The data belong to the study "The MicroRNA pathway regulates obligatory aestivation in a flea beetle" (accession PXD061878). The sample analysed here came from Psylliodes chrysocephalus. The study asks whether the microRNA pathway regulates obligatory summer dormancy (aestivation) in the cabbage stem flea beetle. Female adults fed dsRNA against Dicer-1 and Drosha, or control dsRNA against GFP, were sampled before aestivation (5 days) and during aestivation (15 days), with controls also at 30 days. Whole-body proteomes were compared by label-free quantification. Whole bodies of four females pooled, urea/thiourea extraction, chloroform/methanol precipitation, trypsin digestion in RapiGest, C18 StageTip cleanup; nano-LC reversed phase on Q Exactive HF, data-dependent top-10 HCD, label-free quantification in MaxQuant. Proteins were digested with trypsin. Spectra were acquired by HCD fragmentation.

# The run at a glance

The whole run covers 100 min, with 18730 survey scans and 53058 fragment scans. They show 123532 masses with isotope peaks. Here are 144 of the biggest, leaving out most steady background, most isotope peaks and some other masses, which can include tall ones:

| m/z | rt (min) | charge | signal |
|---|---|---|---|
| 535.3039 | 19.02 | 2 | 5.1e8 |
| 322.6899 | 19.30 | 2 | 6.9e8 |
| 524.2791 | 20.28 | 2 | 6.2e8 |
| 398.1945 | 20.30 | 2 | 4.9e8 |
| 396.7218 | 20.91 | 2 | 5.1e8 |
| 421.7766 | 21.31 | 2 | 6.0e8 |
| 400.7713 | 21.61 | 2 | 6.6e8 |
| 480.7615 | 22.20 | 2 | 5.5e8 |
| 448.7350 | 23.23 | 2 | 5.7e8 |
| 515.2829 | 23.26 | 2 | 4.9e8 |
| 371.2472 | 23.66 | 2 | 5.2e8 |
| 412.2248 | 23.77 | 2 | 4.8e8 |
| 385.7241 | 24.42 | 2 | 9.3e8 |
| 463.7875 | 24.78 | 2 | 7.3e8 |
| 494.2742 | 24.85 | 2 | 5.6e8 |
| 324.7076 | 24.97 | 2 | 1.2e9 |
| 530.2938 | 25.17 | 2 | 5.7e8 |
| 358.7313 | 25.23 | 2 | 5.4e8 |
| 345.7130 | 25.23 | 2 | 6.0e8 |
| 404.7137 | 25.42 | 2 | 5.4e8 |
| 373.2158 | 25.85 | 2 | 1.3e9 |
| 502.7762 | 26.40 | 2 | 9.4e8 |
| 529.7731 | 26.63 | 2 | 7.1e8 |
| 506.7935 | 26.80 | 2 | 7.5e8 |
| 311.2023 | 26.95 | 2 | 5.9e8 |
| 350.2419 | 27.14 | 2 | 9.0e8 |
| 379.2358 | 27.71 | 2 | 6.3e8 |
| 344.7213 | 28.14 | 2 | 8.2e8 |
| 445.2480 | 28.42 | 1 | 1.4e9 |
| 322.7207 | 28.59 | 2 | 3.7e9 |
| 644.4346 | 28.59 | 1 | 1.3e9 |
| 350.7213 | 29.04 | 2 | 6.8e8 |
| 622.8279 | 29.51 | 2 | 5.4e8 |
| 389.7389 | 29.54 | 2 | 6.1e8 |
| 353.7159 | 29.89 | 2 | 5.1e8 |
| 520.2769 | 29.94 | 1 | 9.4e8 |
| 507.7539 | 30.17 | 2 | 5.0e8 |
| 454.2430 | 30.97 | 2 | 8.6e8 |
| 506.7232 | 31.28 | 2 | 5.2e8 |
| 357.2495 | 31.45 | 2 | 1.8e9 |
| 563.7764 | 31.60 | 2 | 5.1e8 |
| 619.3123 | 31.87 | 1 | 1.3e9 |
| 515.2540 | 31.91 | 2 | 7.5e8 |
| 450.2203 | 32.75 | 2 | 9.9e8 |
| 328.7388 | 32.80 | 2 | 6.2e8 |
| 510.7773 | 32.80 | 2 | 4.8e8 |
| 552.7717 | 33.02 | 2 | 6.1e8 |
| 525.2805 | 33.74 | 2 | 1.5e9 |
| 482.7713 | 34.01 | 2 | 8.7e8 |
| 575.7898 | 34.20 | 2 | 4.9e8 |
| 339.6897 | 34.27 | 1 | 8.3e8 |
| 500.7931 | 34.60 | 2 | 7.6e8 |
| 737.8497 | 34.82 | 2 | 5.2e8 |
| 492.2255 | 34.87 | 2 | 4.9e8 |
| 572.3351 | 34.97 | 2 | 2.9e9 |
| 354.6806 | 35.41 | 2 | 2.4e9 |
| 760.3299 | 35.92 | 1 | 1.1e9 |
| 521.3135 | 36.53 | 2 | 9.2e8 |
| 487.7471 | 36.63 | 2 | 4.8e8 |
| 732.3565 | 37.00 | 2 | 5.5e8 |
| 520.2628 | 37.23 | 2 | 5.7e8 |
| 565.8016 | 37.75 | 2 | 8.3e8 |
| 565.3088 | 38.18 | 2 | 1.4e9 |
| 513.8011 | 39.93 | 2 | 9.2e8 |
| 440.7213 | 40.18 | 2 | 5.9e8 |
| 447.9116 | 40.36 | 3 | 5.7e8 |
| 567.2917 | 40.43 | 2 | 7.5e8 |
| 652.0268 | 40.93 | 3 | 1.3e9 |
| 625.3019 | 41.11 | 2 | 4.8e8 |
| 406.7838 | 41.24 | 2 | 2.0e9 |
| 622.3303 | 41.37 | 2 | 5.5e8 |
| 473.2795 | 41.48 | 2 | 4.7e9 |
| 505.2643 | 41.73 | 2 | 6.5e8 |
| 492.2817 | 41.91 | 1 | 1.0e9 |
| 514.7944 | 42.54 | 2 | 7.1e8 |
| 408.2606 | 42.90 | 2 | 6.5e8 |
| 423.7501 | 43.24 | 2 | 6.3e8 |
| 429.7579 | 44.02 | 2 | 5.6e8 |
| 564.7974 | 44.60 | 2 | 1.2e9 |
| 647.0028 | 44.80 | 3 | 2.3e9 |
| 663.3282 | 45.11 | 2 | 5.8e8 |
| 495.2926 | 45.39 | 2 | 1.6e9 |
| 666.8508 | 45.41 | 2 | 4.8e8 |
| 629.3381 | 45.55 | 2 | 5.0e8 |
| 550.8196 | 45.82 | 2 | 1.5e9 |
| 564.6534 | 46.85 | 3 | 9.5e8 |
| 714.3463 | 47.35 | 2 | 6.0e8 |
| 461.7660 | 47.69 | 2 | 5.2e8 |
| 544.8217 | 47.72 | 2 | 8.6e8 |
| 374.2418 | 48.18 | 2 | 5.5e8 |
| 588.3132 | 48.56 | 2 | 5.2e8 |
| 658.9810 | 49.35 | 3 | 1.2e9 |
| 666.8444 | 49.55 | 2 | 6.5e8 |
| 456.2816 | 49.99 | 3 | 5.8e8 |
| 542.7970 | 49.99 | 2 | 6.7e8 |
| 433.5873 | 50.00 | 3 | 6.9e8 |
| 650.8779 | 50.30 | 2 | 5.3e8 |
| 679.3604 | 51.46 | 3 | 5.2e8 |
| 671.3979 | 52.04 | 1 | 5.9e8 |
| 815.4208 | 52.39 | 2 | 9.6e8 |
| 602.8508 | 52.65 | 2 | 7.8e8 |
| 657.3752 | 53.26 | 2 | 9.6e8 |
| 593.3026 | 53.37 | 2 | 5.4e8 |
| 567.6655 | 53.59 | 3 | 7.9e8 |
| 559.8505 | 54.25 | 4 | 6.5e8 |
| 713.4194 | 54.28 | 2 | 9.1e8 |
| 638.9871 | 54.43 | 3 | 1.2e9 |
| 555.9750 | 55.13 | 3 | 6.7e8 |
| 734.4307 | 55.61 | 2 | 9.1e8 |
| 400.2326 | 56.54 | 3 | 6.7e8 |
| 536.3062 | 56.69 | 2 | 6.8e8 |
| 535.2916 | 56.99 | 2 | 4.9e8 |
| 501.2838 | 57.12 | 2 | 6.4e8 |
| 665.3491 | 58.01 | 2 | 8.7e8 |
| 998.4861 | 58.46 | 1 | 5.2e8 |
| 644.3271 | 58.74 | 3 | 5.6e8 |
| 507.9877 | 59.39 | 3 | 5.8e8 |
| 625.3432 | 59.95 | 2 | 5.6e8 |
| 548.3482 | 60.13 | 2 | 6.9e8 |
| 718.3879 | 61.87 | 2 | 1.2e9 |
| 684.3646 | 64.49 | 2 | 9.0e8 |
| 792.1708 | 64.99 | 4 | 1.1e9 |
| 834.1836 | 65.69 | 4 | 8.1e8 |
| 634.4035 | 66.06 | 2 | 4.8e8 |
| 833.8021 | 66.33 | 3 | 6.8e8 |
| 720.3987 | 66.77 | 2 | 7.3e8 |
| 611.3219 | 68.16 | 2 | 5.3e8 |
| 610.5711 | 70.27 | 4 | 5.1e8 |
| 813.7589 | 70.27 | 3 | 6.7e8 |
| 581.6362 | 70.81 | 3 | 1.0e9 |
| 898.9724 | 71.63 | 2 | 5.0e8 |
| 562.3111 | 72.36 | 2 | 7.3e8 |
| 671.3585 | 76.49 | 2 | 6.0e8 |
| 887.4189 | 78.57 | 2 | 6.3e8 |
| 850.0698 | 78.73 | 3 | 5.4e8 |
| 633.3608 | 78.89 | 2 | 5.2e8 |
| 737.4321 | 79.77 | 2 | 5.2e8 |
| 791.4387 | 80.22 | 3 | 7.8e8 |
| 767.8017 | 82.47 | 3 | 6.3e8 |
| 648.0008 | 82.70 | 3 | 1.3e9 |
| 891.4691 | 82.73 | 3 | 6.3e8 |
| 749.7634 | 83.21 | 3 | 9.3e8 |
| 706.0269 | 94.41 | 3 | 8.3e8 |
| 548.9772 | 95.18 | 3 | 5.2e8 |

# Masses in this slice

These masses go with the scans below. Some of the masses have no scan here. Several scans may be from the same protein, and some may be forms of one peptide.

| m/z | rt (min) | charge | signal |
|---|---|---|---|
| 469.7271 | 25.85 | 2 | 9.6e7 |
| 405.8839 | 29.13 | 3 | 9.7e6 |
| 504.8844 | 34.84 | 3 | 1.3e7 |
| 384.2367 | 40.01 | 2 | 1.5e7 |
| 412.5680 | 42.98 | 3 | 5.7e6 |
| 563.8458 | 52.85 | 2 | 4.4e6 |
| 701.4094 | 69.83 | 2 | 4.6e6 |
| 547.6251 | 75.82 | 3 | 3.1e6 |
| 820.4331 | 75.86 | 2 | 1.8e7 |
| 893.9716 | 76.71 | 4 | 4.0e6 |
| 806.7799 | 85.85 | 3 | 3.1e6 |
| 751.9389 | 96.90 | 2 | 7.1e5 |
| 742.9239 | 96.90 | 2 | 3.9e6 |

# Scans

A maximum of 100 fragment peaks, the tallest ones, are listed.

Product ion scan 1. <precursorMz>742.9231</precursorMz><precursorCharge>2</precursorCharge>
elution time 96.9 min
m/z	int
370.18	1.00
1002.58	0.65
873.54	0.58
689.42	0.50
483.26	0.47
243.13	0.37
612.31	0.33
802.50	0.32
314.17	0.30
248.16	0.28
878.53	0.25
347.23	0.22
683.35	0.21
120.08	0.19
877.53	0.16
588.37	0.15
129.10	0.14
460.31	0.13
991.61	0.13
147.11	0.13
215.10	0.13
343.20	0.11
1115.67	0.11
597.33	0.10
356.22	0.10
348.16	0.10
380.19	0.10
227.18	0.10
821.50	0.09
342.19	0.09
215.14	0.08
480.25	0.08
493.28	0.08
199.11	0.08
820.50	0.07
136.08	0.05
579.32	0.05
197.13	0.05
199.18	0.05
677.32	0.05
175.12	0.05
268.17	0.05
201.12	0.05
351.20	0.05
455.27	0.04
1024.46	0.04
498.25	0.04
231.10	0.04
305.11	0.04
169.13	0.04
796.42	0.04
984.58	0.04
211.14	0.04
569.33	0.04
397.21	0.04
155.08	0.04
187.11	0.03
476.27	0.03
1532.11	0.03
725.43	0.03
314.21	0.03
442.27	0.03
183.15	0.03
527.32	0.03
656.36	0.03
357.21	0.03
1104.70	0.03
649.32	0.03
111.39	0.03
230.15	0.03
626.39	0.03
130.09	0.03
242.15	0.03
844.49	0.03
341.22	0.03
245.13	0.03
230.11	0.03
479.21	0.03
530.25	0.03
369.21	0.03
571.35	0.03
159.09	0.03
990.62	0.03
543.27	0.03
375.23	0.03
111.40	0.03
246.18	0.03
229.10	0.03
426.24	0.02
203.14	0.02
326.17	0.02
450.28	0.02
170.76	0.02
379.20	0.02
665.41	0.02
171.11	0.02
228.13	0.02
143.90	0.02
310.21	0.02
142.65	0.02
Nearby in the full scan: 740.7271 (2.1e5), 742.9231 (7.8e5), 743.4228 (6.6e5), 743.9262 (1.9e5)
Putative peptide: C[Pyro-carbamidomethyl]ILLEAITQLVTK [medium]
From: Protein HGH1 homolog (PSYICH_LOCUS12990, A0A9P0D480), if the peptide is right
Peak identities:
y(1) +K 147.11
y(2) +T 248.16
y(3) +V 347.23
y(4) +L 460.31
y(5) +Q 588.37
y(6) +T 689.42
y(7) +I 802.50
y(8) +A 873.54
y(9) +E 1002.58
y(10) +L 1115.67
b(3) +C[Pyro-carbamidomethyl]IL 370.18
b(4) +L 483.26
b(5) +E 612.31
b(6) +A 683.35
y(1)-H2O 129.10
y(1)-NH3 130.09
y(2)-H2O 230.15
y(9)-H2O 984.58
y(9)-NH3^2 493.28
a(2) 229.10
a(3) 342.19
a(4) 455.27
IT-H2O internal 197.13
IL-CO internal 199.18
VT internal 201.12
IT internal 215.14
IL internal 227.18
TQ internal 230.11
QL internal 242.15
LE internal 243.13
LEA internal 314.17
LVT internal 314.21
QLV internal 341.22
ITQ internal 343.20
LLE internal 356.22
TQLV internal 442.27

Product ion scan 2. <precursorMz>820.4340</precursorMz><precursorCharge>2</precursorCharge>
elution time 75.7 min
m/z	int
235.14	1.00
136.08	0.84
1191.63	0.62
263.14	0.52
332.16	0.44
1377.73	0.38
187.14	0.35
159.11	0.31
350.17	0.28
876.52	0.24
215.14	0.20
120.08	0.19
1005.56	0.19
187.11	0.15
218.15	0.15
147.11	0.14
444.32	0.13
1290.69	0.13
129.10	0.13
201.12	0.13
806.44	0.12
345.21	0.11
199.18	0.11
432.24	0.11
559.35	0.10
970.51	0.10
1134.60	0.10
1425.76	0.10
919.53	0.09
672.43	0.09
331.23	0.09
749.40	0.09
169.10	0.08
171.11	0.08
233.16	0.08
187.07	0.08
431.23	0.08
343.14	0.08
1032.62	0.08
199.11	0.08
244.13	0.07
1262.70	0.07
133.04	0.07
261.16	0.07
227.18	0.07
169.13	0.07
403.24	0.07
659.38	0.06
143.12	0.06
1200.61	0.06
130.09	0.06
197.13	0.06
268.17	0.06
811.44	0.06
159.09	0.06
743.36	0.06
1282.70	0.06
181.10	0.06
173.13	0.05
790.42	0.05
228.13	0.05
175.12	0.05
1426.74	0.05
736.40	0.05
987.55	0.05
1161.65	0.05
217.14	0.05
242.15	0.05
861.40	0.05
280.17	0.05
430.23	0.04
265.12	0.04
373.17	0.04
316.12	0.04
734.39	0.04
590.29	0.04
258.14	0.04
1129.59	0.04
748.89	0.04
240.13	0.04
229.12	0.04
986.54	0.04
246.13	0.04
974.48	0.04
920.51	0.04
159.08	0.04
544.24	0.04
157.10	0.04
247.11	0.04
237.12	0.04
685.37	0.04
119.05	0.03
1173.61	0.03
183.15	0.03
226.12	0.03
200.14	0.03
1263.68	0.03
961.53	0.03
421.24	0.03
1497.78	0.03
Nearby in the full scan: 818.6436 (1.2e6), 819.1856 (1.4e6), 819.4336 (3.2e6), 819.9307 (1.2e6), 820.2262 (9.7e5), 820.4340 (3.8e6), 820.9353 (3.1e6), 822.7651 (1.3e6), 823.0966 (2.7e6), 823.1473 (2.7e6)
Putative peptide: YVSVGEEGFLDLLAK [high]
From: Uncharacterized protein (PSYICH_LOCUS3394, A0A9P0GA12)
Peak identities:
y(1) +K 147.11
y(2) +A 218.15
y(3) +L 331.23
y(4) +L 444.32
y(5) +D 559.35
y(6) +L 672.43
y(8) +GF 876.52
y(9) +E 1005.56
y(10) +E 1134.60
y(11) +G 1191.63
y(12) +V 1290.69
y(13) +S 1377.73
b(2) +YV 263.14
b(3) +S 350.17
y(1)-H2O 129.10
y(1)-NH3 130.09
y(2)-H2O 200.14
y(2)-NH3 201.12
y(9)-H2O 987.55
y(11)-H2O 1173.61
b(3)-H2O 332.16
b(4)-H2O 431.23
a(2) 235.14
VG internal 157.10
GE-CO internal 159.08
VS-CO internal 159.11
VS-H2O internal 169.10
GE internal 187.07
VS internal 187.11
LL-CO internal 199.18
SVG-H2O internal 226.12
LL internal 227.18
LD internal 229.12
FL-CO internal 233.16
SVG internal 244.13
FL internal 261.16
GEE internal 316.12
SVGE internal 373.17
imm. F 120.08
imm. Y 136.08

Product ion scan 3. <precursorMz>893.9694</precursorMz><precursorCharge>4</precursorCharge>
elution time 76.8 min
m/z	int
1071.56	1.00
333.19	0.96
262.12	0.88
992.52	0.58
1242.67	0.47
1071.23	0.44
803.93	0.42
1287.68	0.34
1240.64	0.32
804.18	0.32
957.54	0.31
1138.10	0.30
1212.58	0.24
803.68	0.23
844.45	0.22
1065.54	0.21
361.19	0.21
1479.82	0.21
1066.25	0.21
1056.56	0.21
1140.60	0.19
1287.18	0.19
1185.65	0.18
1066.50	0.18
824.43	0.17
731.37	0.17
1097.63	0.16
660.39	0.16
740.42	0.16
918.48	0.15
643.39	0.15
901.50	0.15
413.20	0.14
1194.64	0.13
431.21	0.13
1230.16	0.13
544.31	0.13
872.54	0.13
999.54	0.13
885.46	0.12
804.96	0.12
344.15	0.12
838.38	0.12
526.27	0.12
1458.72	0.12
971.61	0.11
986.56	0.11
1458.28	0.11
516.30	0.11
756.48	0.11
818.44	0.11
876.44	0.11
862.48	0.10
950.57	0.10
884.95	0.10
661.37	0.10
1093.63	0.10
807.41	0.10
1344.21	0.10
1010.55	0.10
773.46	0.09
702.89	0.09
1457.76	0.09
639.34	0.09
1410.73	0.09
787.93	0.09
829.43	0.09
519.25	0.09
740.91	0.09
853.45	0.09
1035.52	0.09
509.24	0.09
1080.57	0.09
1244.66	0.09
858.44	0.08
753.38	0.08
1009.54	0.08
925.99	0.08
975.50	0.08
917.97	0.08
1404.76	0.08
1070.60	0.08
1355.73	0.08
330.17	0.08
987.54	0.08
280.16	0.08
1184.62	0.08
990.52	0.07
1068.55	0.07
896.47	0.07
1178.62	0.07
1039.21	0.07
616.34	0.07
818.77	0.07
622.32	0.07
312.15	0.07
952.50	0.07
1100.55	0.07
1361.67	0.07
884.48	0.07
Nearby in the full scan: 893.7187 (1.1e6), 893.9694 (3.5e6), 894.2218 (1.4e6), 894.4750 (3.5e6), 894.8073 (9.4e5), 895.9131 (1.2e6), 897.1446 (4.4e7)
Putative peptide: FGGVPSINNLNAIYNFQDKPWVFGHLVQLQR with an M+1 precursor [low]; or FGGVPSIN[Deamidated]NLNAIYNFQDKPWVFGHLVQLQR [very low]; or FGGVPSINN[Deamidated]LNAIYNFQDKPWVFGHLVQLQR [very low]
A deamidated peptide is hard to tell from a heavier isotope of the unmodified one.
From: ATP-grasp domain-containing protein (PSYICH_LOCUS14404, A0A9P0GM85)
Peak identities, taking the likeliest candidate:
y(4) 544.31
y(5) +V 643.39
y(6) +L 756.48
y(8) +GH 950.57
y(9) +F 1097.63
y(12) +PWV 1479.82
y(12)^2 740.42
y(15)^2 +QDK 925.99
y(17)^2 +NF 1056.56
y(18)^2 +Y 1138.10
y(19)^2 +I 1194.64
y(20)^2 +A 1230.16
y(21)^2 +N 1287.18
y(21)^3 858.44
y(24)^2 +NNL 1457.76
y(27)^3 +PSI 1071.23
b(3) +FGG 262.12
b(4) +V 361.19
b(10) 999.54
b(12) +NA 1184.62
y(14)-NH3^2 853.45
y(16)-H2O^2 990.52
y(19)-H2O^2 1185.65
a(4) 333.19
FQDK internal 519.25
y(27)^3+i 1071.56
y(21)^2+i 1287.68

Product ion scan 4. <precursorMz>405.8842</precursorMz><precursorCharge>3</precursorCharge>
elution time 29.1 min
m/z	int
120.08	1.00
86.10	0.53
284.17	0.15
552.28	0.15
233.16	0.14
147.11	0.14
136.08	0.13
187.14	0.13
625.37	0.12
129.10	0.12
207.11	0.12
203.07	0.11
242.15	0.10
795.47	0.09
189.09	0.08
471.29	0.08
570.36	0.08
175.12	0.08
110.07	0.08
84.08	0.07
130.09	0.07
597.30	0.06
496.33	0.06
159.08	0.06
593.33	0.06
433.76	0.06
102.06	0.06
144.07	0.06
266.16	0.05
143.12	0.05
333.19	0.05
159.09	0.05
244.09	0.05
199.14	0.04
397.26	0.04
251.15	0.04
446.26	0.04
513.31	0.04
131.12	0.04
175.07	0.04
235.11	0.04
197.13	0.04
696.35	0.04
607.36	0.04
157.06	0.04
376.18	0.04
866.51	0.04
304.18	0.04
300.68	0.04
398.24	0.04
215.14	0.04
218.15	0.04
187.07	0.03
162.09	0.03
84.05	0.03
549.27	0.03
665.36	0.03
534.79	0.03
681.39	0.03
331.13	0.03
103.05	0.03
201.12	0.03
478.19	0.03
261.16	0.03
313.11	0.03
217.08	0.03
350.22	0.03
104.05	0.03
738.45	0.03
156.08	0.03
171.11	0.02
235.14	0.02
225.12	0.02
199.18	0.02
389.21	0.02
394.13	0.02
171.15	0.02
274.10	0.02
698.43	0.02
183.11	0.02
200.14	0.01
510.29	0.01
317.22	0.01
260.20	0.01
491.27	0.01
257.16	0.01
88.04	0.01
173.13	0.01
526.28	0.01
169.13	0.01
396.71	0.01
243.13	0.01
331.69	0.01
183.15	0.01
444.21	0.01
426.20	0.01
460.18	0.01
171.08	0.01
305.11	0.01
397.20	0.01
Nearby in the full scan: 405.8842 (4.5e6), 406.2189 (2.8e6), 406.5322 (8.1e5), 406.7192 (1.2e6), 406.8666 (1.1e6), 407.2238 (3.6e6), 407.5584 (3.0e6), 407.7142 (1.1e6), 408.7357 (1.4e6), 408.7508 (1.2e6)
Putative peptide: FSDAGLEVIHK [high]
From: Uncharacterized protein (PSYICH_LOCUS3394, A0A9P0GA12)
Peak identities:
y(1) +K 147.11
y(2) +H 284.17
y(3) +I 397.26
y(4) +V 496.33
y(5) +E 625.37
y(6) +L 738.45
y(7) +G 795.47
y(7)^2 398.24
y(8) +A 866.51
y(8)^2 433.76
y(9)^2 +D 491.27
y(10)^2 +S 534.79
b(2) +FS 235.11
b(5) +DAG 478.19
y(1)-H2O 129.10
y(1)-NH3 130.09
y(2)-H2O 266.16
y(5)-H2O 607.36
y(5)-H2O^2 304.18
y(10)-NH3^2 526.28
b(5)-H2O 460.18
a(2) 207.11
GL-CO internal 143.12
DA-CO internal 159.08
GL internal 171.11
SD-CO internal 175.07
DA internal 187.07
SD internal 203.07
LE-CO internal 215.14
LE-H2O internal 225.12
AGL internal 242.15
LE internal 243.13
DAG internal 244.09
IH internal 251.15
SDAG internal 331.13
VIH internal 350.22
imm. E-H2O 84.05
imm. K-NH3 84.08
imm. L/I 86.10
imm. D 88.04
imm. E 102.06
imm. H 110.07
imm. F 120.08

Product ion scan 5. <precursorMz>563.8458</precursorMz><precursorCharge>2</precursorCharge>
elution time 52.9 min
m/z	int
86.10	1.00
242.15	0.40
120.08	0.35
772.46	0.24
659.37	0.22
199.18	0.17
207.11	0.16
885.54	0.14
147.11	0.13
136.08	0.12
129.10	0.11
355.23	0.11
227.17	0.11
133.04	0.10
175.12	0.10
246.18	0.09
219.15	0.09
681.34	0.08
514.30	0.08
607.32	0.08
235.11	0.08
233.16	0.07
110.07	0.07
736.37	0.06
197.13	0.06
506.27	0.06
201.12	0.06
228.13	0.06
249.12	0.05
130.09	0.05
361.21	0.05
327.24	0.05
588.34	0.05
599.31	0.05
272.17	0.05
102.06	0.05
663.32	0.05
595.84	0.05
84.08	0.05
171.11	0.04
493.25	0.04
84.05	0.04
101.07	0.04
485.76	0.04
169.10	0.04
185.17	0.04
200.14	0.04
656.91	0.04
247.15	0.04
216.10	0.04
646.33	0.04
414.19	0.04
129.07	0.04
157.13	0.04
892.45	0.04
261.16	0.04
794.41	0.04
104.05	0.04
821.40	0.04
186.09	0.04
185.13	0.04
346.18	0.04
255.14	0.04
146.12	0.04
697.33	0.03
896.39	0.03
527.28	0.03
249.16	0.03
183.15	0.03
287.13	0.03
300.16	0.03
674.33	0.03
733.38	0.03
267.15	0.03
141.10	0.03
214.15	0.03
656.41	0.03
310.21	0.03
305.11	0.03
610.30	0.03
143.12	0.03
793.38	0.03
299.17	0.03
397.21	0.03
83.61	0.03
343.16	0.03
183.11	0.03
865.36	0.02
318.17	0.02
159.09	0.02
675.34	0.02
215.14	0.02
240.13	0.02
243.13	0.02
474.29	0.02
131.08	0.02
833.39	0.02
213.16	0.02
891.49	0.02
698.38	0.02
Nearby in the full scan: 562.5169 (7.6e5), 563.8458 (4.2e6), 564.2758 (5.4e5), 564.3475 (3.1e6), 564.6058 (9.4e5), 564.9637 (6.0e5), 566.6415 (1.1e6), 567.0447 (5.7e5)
Putative peptide: GAILLANLDVK [high]
From: Protein HGH1 homolog (PSYICH_LOCUS12990, A0A9P0D480)
Peak identities:
y(1) +K 147.11
y(2) +V 246.18
y(3) +D 361.21
y(4) +L 474.29
y(5) +N 588.34
y(6) +A 659.37
y(7) +L 772.46
y(8) +L 885.54
b(2) +GA 129.07
b(3) +I 242.15
b(4) +L 355.23
y(1)-H2O 129.10
y(1)-NH3 130.09
a(2) 101.07
a(3) 214.15
a(4) 327.24
LAN internal 299.17
NLD internal 343.16
imm. K-NH3 84.08
imm. L/I 86.10

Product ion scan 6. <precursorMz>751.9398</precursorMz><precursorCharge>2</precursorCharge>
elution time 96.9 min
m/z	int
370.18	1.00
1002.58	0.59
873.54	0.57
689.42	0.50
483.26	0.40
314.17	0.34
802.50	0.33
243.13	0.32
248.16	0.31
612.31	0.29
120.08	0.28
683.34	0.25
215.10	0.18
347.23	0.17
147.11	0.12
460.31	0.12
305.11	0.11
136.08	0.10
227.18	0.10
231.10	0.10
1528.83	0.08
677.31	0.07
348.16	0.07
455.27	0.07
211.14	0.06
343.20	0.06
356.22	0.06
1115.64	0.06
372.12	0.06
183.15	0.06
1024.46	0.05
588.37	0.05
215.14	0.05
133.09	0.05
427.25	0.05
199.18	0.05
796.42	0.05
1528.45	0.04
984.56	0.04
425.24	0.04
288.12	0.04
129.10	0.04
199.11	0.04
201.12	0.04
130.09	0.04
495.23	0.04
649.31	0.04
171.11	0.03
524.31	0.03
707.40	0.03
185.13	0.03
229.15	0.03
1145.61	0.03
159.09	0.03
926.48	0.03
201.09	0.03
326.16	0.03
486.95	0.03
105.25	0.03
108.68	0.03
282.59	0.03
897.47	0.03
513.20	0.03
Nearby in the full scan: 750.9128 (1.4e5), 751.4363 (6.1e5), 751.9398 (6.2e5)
Putative peptide: C[Carbamidomethyl]ILLEAITQLVTK with an M+1 precursor [high]
From: Protein HGH1 homolog (PSYICH_LOCUS12990, A0A9P0D480)
Peak identities:
y(1) +K 147.11
y(2) +T 248.16
y(3) +V 347.23
y(4) +L 460.31
y(5) +Q 588.37
y(6) +T 689.42
y(7) +I 802.50
y(8) +A 873.54
y(9) +E 1002.58
y(1)-H2O 129.10
y(1)-NH3 130.09
LEA internal 314.17
ITQ internal 343.20
LLE internal 356.22
LLEA internal 427.25

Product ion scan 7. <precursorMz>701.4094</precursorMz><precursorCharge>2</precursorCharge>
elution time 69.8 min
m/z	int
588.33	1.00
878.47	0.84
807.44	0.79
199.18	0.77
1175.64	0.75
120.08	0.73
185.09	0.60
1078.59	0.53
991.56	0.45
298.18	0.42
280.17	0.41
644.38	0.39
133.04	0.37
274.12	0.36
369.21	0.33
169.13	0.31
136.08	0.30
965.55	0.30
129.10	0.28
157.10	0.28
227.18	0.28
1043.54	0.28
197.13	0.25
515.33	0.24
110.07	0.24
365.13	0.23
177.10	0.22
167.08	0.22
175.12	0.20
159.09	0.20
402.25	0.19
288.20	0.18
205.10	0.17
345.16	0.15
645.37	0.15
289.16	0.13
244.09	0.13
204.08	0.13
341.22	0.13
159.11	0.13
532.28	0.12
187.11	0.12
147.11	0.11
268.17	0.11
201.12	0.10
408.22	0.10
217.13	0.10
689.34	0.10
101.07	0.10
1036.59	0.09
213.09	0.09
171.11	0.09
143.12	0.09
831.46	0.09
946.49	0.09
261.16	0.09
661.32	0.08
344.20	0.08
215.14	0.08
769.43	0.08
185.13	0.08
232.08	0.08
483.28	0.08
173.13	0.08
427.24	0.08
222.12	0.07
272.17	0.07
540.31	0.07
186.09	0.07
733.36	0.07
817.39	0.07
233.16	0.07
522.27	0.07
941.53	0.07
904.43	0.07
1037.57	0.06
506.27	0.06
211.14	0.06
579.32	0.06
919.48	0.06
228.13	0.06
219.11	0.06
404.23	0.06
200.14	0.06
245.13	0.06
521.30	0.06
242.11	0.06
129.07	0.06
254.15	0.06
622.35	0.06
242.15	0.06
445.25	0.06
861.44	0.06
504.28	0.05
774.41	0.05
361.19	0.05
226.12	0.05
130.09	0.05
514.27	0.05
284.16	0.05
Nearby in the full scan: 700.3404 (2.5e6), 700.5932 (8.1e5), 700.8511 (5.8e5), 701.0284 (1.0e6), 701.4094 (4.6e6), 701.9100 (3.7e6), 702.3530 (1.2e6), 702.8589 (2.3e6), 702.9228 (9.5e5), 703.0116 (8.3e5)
Putative peptide: LLPSLAYEILNR [high]
From: Phospholipid/glycerol acyltransferase domain-containing protein (PSYICH_LOCUS11406, A0A9P0D4U9)
Peak identities:
y(1) +R 175.12
y(2) +N 289.16
y(3) +L 402.25
y(4) +I 515.33
y(5) +E 644.38
y(6) +Y 807.44
y(7) +A 878.47
y(8) +L 991.56
y(9) +S 1078.59
y(10) +P 1175.64
y(10)^2 588.33
b(2) +LL 227.18
y(10)-H2O^2 579.32
a(2) 199.18
LPS-H2O internal 280.17
LPS internal 298.18
ILN internal 341.22
PSLA internal 369.21
PSLAY internal 532.28
PSLAYE internal 661.32
imm. Y 136.08
Likely interfering peptide: GFC[Carbamidomethyl]APVFTIFNK/2 at m/z 700.86, with y(1) 147.11, b(2) 205.10, y(2) 261.16, b(3) 365.13, y(3) 408.22, y(5) 622.35, y(6) 769.43, y(8) 965.55

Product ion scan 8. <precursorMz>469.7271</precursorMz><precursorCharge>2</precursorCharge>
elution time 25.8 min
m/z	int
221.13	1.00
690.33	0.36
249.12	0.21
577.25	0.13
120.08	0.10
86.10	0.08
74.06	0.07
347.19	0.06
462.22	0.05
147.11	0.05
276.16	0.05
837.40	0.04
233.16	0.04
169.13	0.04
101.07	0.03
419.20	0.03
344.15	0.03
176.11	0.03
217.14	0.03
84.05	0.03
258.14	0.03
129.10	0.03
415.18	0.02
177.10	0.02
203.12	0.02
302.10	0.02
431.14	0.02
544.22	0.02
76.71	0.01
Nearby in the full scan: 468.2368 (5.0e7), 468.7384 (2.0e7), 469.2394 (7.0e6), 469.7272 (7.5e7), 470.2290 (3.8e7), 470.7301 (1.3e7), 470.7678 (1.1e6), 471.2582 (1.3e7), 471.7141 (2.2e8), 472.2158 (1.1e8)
Putative peptide: none found

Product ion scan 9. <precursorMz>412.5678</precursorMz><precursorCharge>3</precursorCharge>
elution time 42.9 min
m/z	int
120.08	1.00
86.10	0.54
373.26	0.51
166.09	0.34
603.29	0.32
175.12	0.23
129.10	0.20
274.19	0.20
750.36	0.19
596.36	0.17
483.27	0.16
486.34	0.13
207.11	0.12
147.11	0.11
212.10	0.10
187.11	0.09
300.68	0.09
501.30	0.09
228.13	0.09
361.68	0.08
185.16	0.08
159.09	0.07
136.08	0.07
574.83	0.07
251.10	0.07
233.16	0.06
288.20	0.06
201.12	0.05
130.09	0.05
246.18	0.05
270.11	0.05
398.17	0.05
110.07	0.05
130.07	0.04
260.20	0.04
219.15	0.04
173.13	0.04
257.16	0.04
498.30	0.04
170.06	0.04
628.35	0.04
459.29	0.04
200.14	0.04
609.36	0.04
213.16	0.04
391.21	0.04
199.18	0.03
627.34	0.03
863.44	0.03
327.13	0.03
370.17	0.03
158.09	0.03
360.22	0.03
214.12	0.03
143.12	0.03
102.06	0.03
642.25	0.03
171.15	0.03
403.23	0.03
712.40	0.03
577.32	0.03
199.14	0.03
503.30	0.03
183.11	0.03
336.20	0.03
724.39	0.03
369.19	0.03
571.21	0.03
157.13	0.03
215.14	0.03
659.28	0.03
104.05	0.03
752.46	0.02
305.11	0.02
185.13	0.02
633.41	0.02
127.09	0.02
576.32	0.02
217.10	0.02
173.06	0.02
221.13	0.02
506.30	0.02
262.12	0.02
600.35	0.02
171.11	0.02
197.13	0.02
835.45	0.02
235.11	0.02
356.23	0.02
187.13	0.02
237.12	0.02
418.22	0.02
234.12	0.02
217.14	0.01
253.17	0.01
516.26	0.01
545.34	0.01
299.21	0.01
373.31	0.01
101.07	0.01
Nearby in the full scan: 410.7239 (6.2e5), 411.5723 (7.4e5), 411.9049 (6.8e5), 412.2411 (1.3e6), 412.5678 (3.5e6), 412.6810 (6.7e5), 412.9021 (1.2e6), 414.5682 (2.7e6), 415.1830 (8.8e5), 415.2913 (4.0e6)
Putative peptide: SFRPDFLVVR [high]
From: ATP-grasp domain-containing protein (PSYICH_LOCUS14404, A0A9P0GM85)
Peak identities:
y(1) +R 175.12
y(2) +V 274.19
y(3) +V 373.26
y(3)^2 187.13
y(4) +L 486.34
y(5) +F 633.41
y(8)^2 +RPD 501.30
y(9)^2 +F 574.83
b(2) +SF 235.11
b(3) +R 391.21
b(5) +PD 603.29
b(6) +F 750.36
b(7) +L 863.44
y(1)-NH3 158.09
y(2)-NH3 257.16
y(3)-NH3 356.23
b(2)-H2O 217.10
a(2) 207.11
a(7) 835.45
VV-CO internal 171.15
LV-CO internal 185.16
VV internal 199.14
LV internal 213.16
RPD internal 369.19
FRPD internal 516.26
imm. L/I 86.10
imm. F 120.08

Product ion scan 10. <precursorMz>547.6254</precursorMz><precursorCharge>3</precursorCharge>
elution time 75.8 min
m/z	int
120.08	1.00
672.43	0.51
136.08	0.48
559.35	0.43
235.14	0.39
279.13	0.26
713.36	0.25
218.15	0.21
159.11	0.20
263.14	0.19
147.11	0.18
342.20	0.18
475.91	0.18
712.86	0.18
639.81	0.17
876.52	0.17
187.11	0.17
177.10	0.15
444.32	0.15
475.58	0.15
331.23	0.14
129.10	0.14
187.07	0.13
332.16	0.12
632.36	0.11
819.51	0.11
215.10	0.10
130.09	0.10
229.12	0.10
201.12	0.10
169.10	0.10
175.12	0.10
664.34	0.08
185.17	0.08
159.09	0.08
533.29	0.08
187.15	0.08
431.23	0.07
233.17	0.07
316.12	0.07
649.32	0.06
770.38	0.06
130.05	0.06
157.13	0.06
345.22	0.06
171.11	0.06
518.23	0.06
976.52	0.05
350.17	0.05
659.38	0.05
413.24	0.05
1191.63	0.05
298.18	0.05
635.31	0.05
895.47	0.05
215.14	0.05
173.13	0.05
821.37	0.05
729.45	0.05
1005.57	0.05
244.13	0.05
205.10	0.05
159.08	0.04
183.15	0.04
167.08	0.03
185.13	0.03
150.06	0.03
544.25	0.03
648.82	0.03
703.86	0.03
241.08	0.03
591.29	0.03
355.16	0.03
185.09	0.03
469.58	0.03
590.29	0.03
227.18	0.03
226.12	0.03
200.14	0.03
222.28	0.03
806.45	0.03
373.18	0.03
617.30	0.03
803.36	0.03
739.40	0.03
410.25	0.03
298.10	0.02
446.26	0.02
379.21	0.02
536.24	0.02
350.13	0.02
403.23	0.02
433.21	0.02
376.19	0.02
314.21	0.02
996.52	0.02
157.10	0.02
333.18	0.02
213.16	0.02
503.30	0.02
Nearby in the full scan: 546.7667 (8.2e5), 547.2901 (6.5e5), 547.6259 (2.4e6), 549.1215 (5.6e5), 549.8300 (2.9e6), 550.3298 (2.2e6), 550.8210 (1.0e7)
Putative peptide: YVSVGEEGFLDLLAK with an M+1 precursor [high]
From: Uncharacterized protein (PSYICH_LOCUS3394, A0A9P0GA12)
Peak identities:
y(1) +K 147.11
y(2) +A 218.15
y(3) +L 331.23
y(4) +L 444.32
y(5) +D 559.35
y(6) +L 672.43
y(7) +F 819.51
y(7)^2 410.25
y(8) +G 876.52
y(9) +E 1005.57
y(11) +GE 1191.63
b(2) +YV 263.14
b(3) +S 350.17
b(6) +VGE 635.31
b(8) +EG 821.37
y(1)-H2O 129.10
y(1)-NH3 130.09
y(2)-H2O 200.14
y(2)-NH3 201.12
y(3)-NH3 314.21
b(3)-H2O 332.16
b(4)-H2O 431.23
b(6)-H2O 617.30
b(8)-H2O 803.36
a(2) 235.14
VG internal 157.10
LA-CO internal 157.13
GE-CO internal 159.08
VS-CO internal 159.11
VS-H2O internal 169.10
GF-CO internal 177.10
LA internal 185.13
GE internal 187.07
VS internal 187.11
GF internal 205.10
SVG-H2O internal 226.12
LL internal 227.18
LD internal 229.12
SVG internal 244.13
GEE-H2O internal 298.10
GEE internal 316.12
LDL internal 342.20
DLLA internal 413.24
imm. F 120.08
imm. Y 136.08

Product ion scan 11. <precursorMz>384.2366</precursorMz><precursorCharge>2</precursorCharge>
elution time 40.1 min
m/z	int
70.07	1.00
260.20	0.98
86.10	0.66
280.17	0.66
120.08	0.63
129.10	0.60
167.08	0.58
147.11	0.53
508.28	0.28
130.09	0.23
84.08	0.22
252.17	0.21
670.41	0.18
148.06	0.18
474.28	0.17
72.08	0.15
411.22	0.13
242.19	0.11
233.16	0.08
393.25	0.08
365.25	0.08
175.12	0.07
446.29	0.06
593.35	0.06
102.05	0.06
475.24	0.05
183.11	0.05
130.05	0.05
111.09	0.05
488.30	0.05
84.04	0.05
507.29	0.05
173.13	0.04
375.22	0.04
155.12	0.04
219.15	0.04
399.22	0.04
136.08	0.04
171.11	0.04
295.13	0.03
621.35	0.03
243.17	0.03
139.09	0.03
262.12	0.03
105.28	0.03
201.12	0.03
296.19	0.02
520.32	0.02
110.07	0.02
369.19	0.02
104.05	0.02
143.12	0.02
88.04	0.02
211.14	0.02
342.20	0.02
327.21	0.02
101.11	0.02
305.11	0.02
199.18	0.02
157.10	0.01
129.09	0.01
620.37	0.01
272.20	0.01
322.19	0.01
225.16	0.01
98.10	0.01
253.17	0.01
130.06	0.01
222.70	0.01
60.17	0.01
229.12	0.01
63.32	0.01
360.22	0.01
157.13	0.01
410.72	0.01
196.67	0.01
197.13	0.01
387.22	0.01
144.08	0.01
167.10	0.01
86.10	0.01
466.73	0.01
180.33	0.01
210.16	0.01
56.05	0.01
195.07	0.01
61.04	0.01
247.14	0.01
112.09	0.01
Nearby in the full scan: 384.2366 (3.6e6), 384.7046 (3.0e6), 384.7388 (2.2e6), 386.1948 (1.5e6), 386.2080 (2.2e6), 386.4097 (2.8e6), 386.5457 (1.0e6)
Putative peptide: no peptide assigned

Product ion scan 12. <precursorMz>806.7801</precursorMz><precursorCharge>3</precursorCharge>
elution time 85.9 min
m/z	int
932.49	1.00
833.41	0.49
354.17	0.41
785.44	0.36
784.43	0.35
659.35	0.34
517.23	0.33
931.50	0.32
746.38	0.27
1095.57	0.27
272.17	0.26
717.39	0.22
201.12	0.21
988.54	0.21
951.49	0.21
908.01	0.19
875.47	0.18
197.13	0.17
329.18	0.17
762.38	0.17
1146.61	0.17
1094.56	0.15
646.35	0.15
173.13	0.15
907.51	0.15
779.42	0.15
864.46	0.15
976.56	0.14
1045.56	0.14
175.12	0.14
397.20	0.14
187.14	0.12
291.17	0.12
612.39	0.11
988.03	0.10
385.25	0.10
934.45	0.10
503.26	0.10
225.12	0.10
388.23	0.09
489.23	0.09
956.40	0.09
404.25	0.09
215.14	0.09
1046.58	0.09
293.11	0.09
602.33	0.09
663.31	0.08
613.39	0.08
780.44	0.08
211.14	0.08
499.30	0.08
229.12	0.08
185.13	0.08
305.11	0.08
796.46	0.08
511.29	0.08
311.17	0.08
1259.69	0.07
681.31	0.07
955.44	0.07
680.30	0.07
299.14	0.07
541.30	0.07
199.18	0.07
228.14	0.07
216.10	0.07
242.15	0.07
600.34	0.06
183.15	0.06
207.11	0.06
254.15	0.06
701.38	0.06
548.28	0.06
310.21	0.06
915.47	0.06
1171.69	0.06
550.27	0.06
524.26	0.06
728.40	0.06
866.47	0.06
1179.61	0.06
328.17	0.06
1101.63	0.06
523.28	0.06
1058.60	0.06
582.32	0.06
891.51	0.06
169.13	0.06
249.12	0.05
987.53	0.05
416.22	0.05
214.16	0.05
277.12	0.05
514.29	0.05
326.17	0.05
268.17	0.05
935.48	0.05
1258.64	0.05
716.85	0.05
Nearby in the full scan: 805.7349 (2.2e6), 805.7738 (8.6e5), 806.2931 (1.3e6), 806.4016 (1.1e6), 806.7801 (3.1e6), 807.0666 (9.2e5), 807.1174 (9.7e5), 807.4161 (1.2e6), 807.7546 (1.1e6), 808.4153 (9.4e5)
Putative peptide: TVQSLATLSGSILTIVSSGVDVNR with an M+1 precursor [high]
From: Uncharacterized protein (PSYICH_LOCUS3394, A0A9P0GA12)
Peak identities:
y(1) +R 175.12
y(3) +VN 388.23
y(4) +D 503.26
y(5) +V 602.33
y(6) +G 659.35
y(7) +S 746.38
y(8) +S 833.41
y(9) +V 932.49
y(10)^2 +I 523.28
y(11) +T 1146.61
y(12) +L 1259.69
b(2) +TV 201.12
b(3) +Q 329.18
b(4) +S 416.22
b(6) +LA 600.34
b(7) +T 701.38
b(11) 1045.56
y(9)-NH3 915.47
y(10)-H2O^2 514.29
b(3)-H2O 311.17
b(5)-H2O 511.29
b(6)-H2O 582.32
b(8)-H2O 796.46
a(2) 173.13

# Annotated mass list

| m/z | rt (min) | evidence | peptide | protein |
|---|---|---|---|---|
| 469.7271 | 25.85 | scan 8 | no label | - |
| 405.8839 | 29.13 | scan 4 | FSDAGLEVIHK | Uncharacterized protein (A0A9P0GA12) |
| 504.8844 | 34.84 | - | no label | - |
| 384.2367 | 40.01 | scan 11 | no label | - |
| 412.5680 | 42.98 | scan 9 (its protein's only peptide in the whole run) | SFRPDFLVVR | ATP-grasp domain-containing protein (A0A9P0GM85) (rests on one peptide) |
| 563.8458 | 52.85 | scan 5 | GAILLANLDVK | Protein HGH1 homolog (A0A9P0D480) |
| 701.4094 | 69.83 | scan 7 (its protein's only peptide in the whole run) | LLPSLAYEILNR | Phospholipid/glycerol acyltransferase domain-containing protein (A0A9P0D4U9) (rests on one peptide) |
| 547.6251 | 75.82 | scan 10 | YVSVGEEGFLDLLAK with an M+1 precursor | Uncharacterized protein (A0A9P0GA12) |
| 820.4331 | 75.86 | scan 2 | YVSVGEEGFLDLLAK | Uncharacterized protein (A0A9P0GA12) |
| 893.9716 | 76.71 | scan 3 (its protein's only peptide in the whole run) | FGGVPSINNLNAIYNFQDKPWVFGHLVQLQR with an M+1 precursor (uncertain) | ATP-grasp domain-containing protein (A0A9P0GM85) (rests on one peptide) |
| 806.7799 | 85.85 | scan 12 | TVQSLATLSGSILTIVSSGVDVNR with an M+1 precursor | Uncharacterized protein (A0A9P0GA12) |
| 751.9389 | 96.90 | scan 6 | C[Carbamidomethyl]ILLEAITQLVTK with an M+1 precursor | Protein HGH1 homolog (A0A9P0D480) |
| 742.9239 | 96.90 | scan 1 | C[Pyro-carbamidomethyl]ILLEAITQLVTK (uncertain) | Protein HGH1 homolog (A0A9P0D480), if the peptide is right |

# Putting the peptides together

- Scans 2, 4, 10 and 12: 3 peptides of Uncharacterized protein (PSYICH_LOCUS3394, A0A9P0GA12). These scans cover residues 7-21, 84-107 and 114-124 of its 137 residues.
- Scans 3 and 9: 2 peptides of ATP-grasp domain-containing protein (PSYICH_LOCUS14404, A0A9P0GM85). These scans cover residues 13-22 and 41-71 of its 364 residues.
- Scans 5 and 6: 2 peptides of Protein HGH1 homolog (PSYICH_LOCUS12990, A0A9P0D480). These scans cover residues 79-89 and 282-294 of its 370 residues. Scan 1 may belong here too.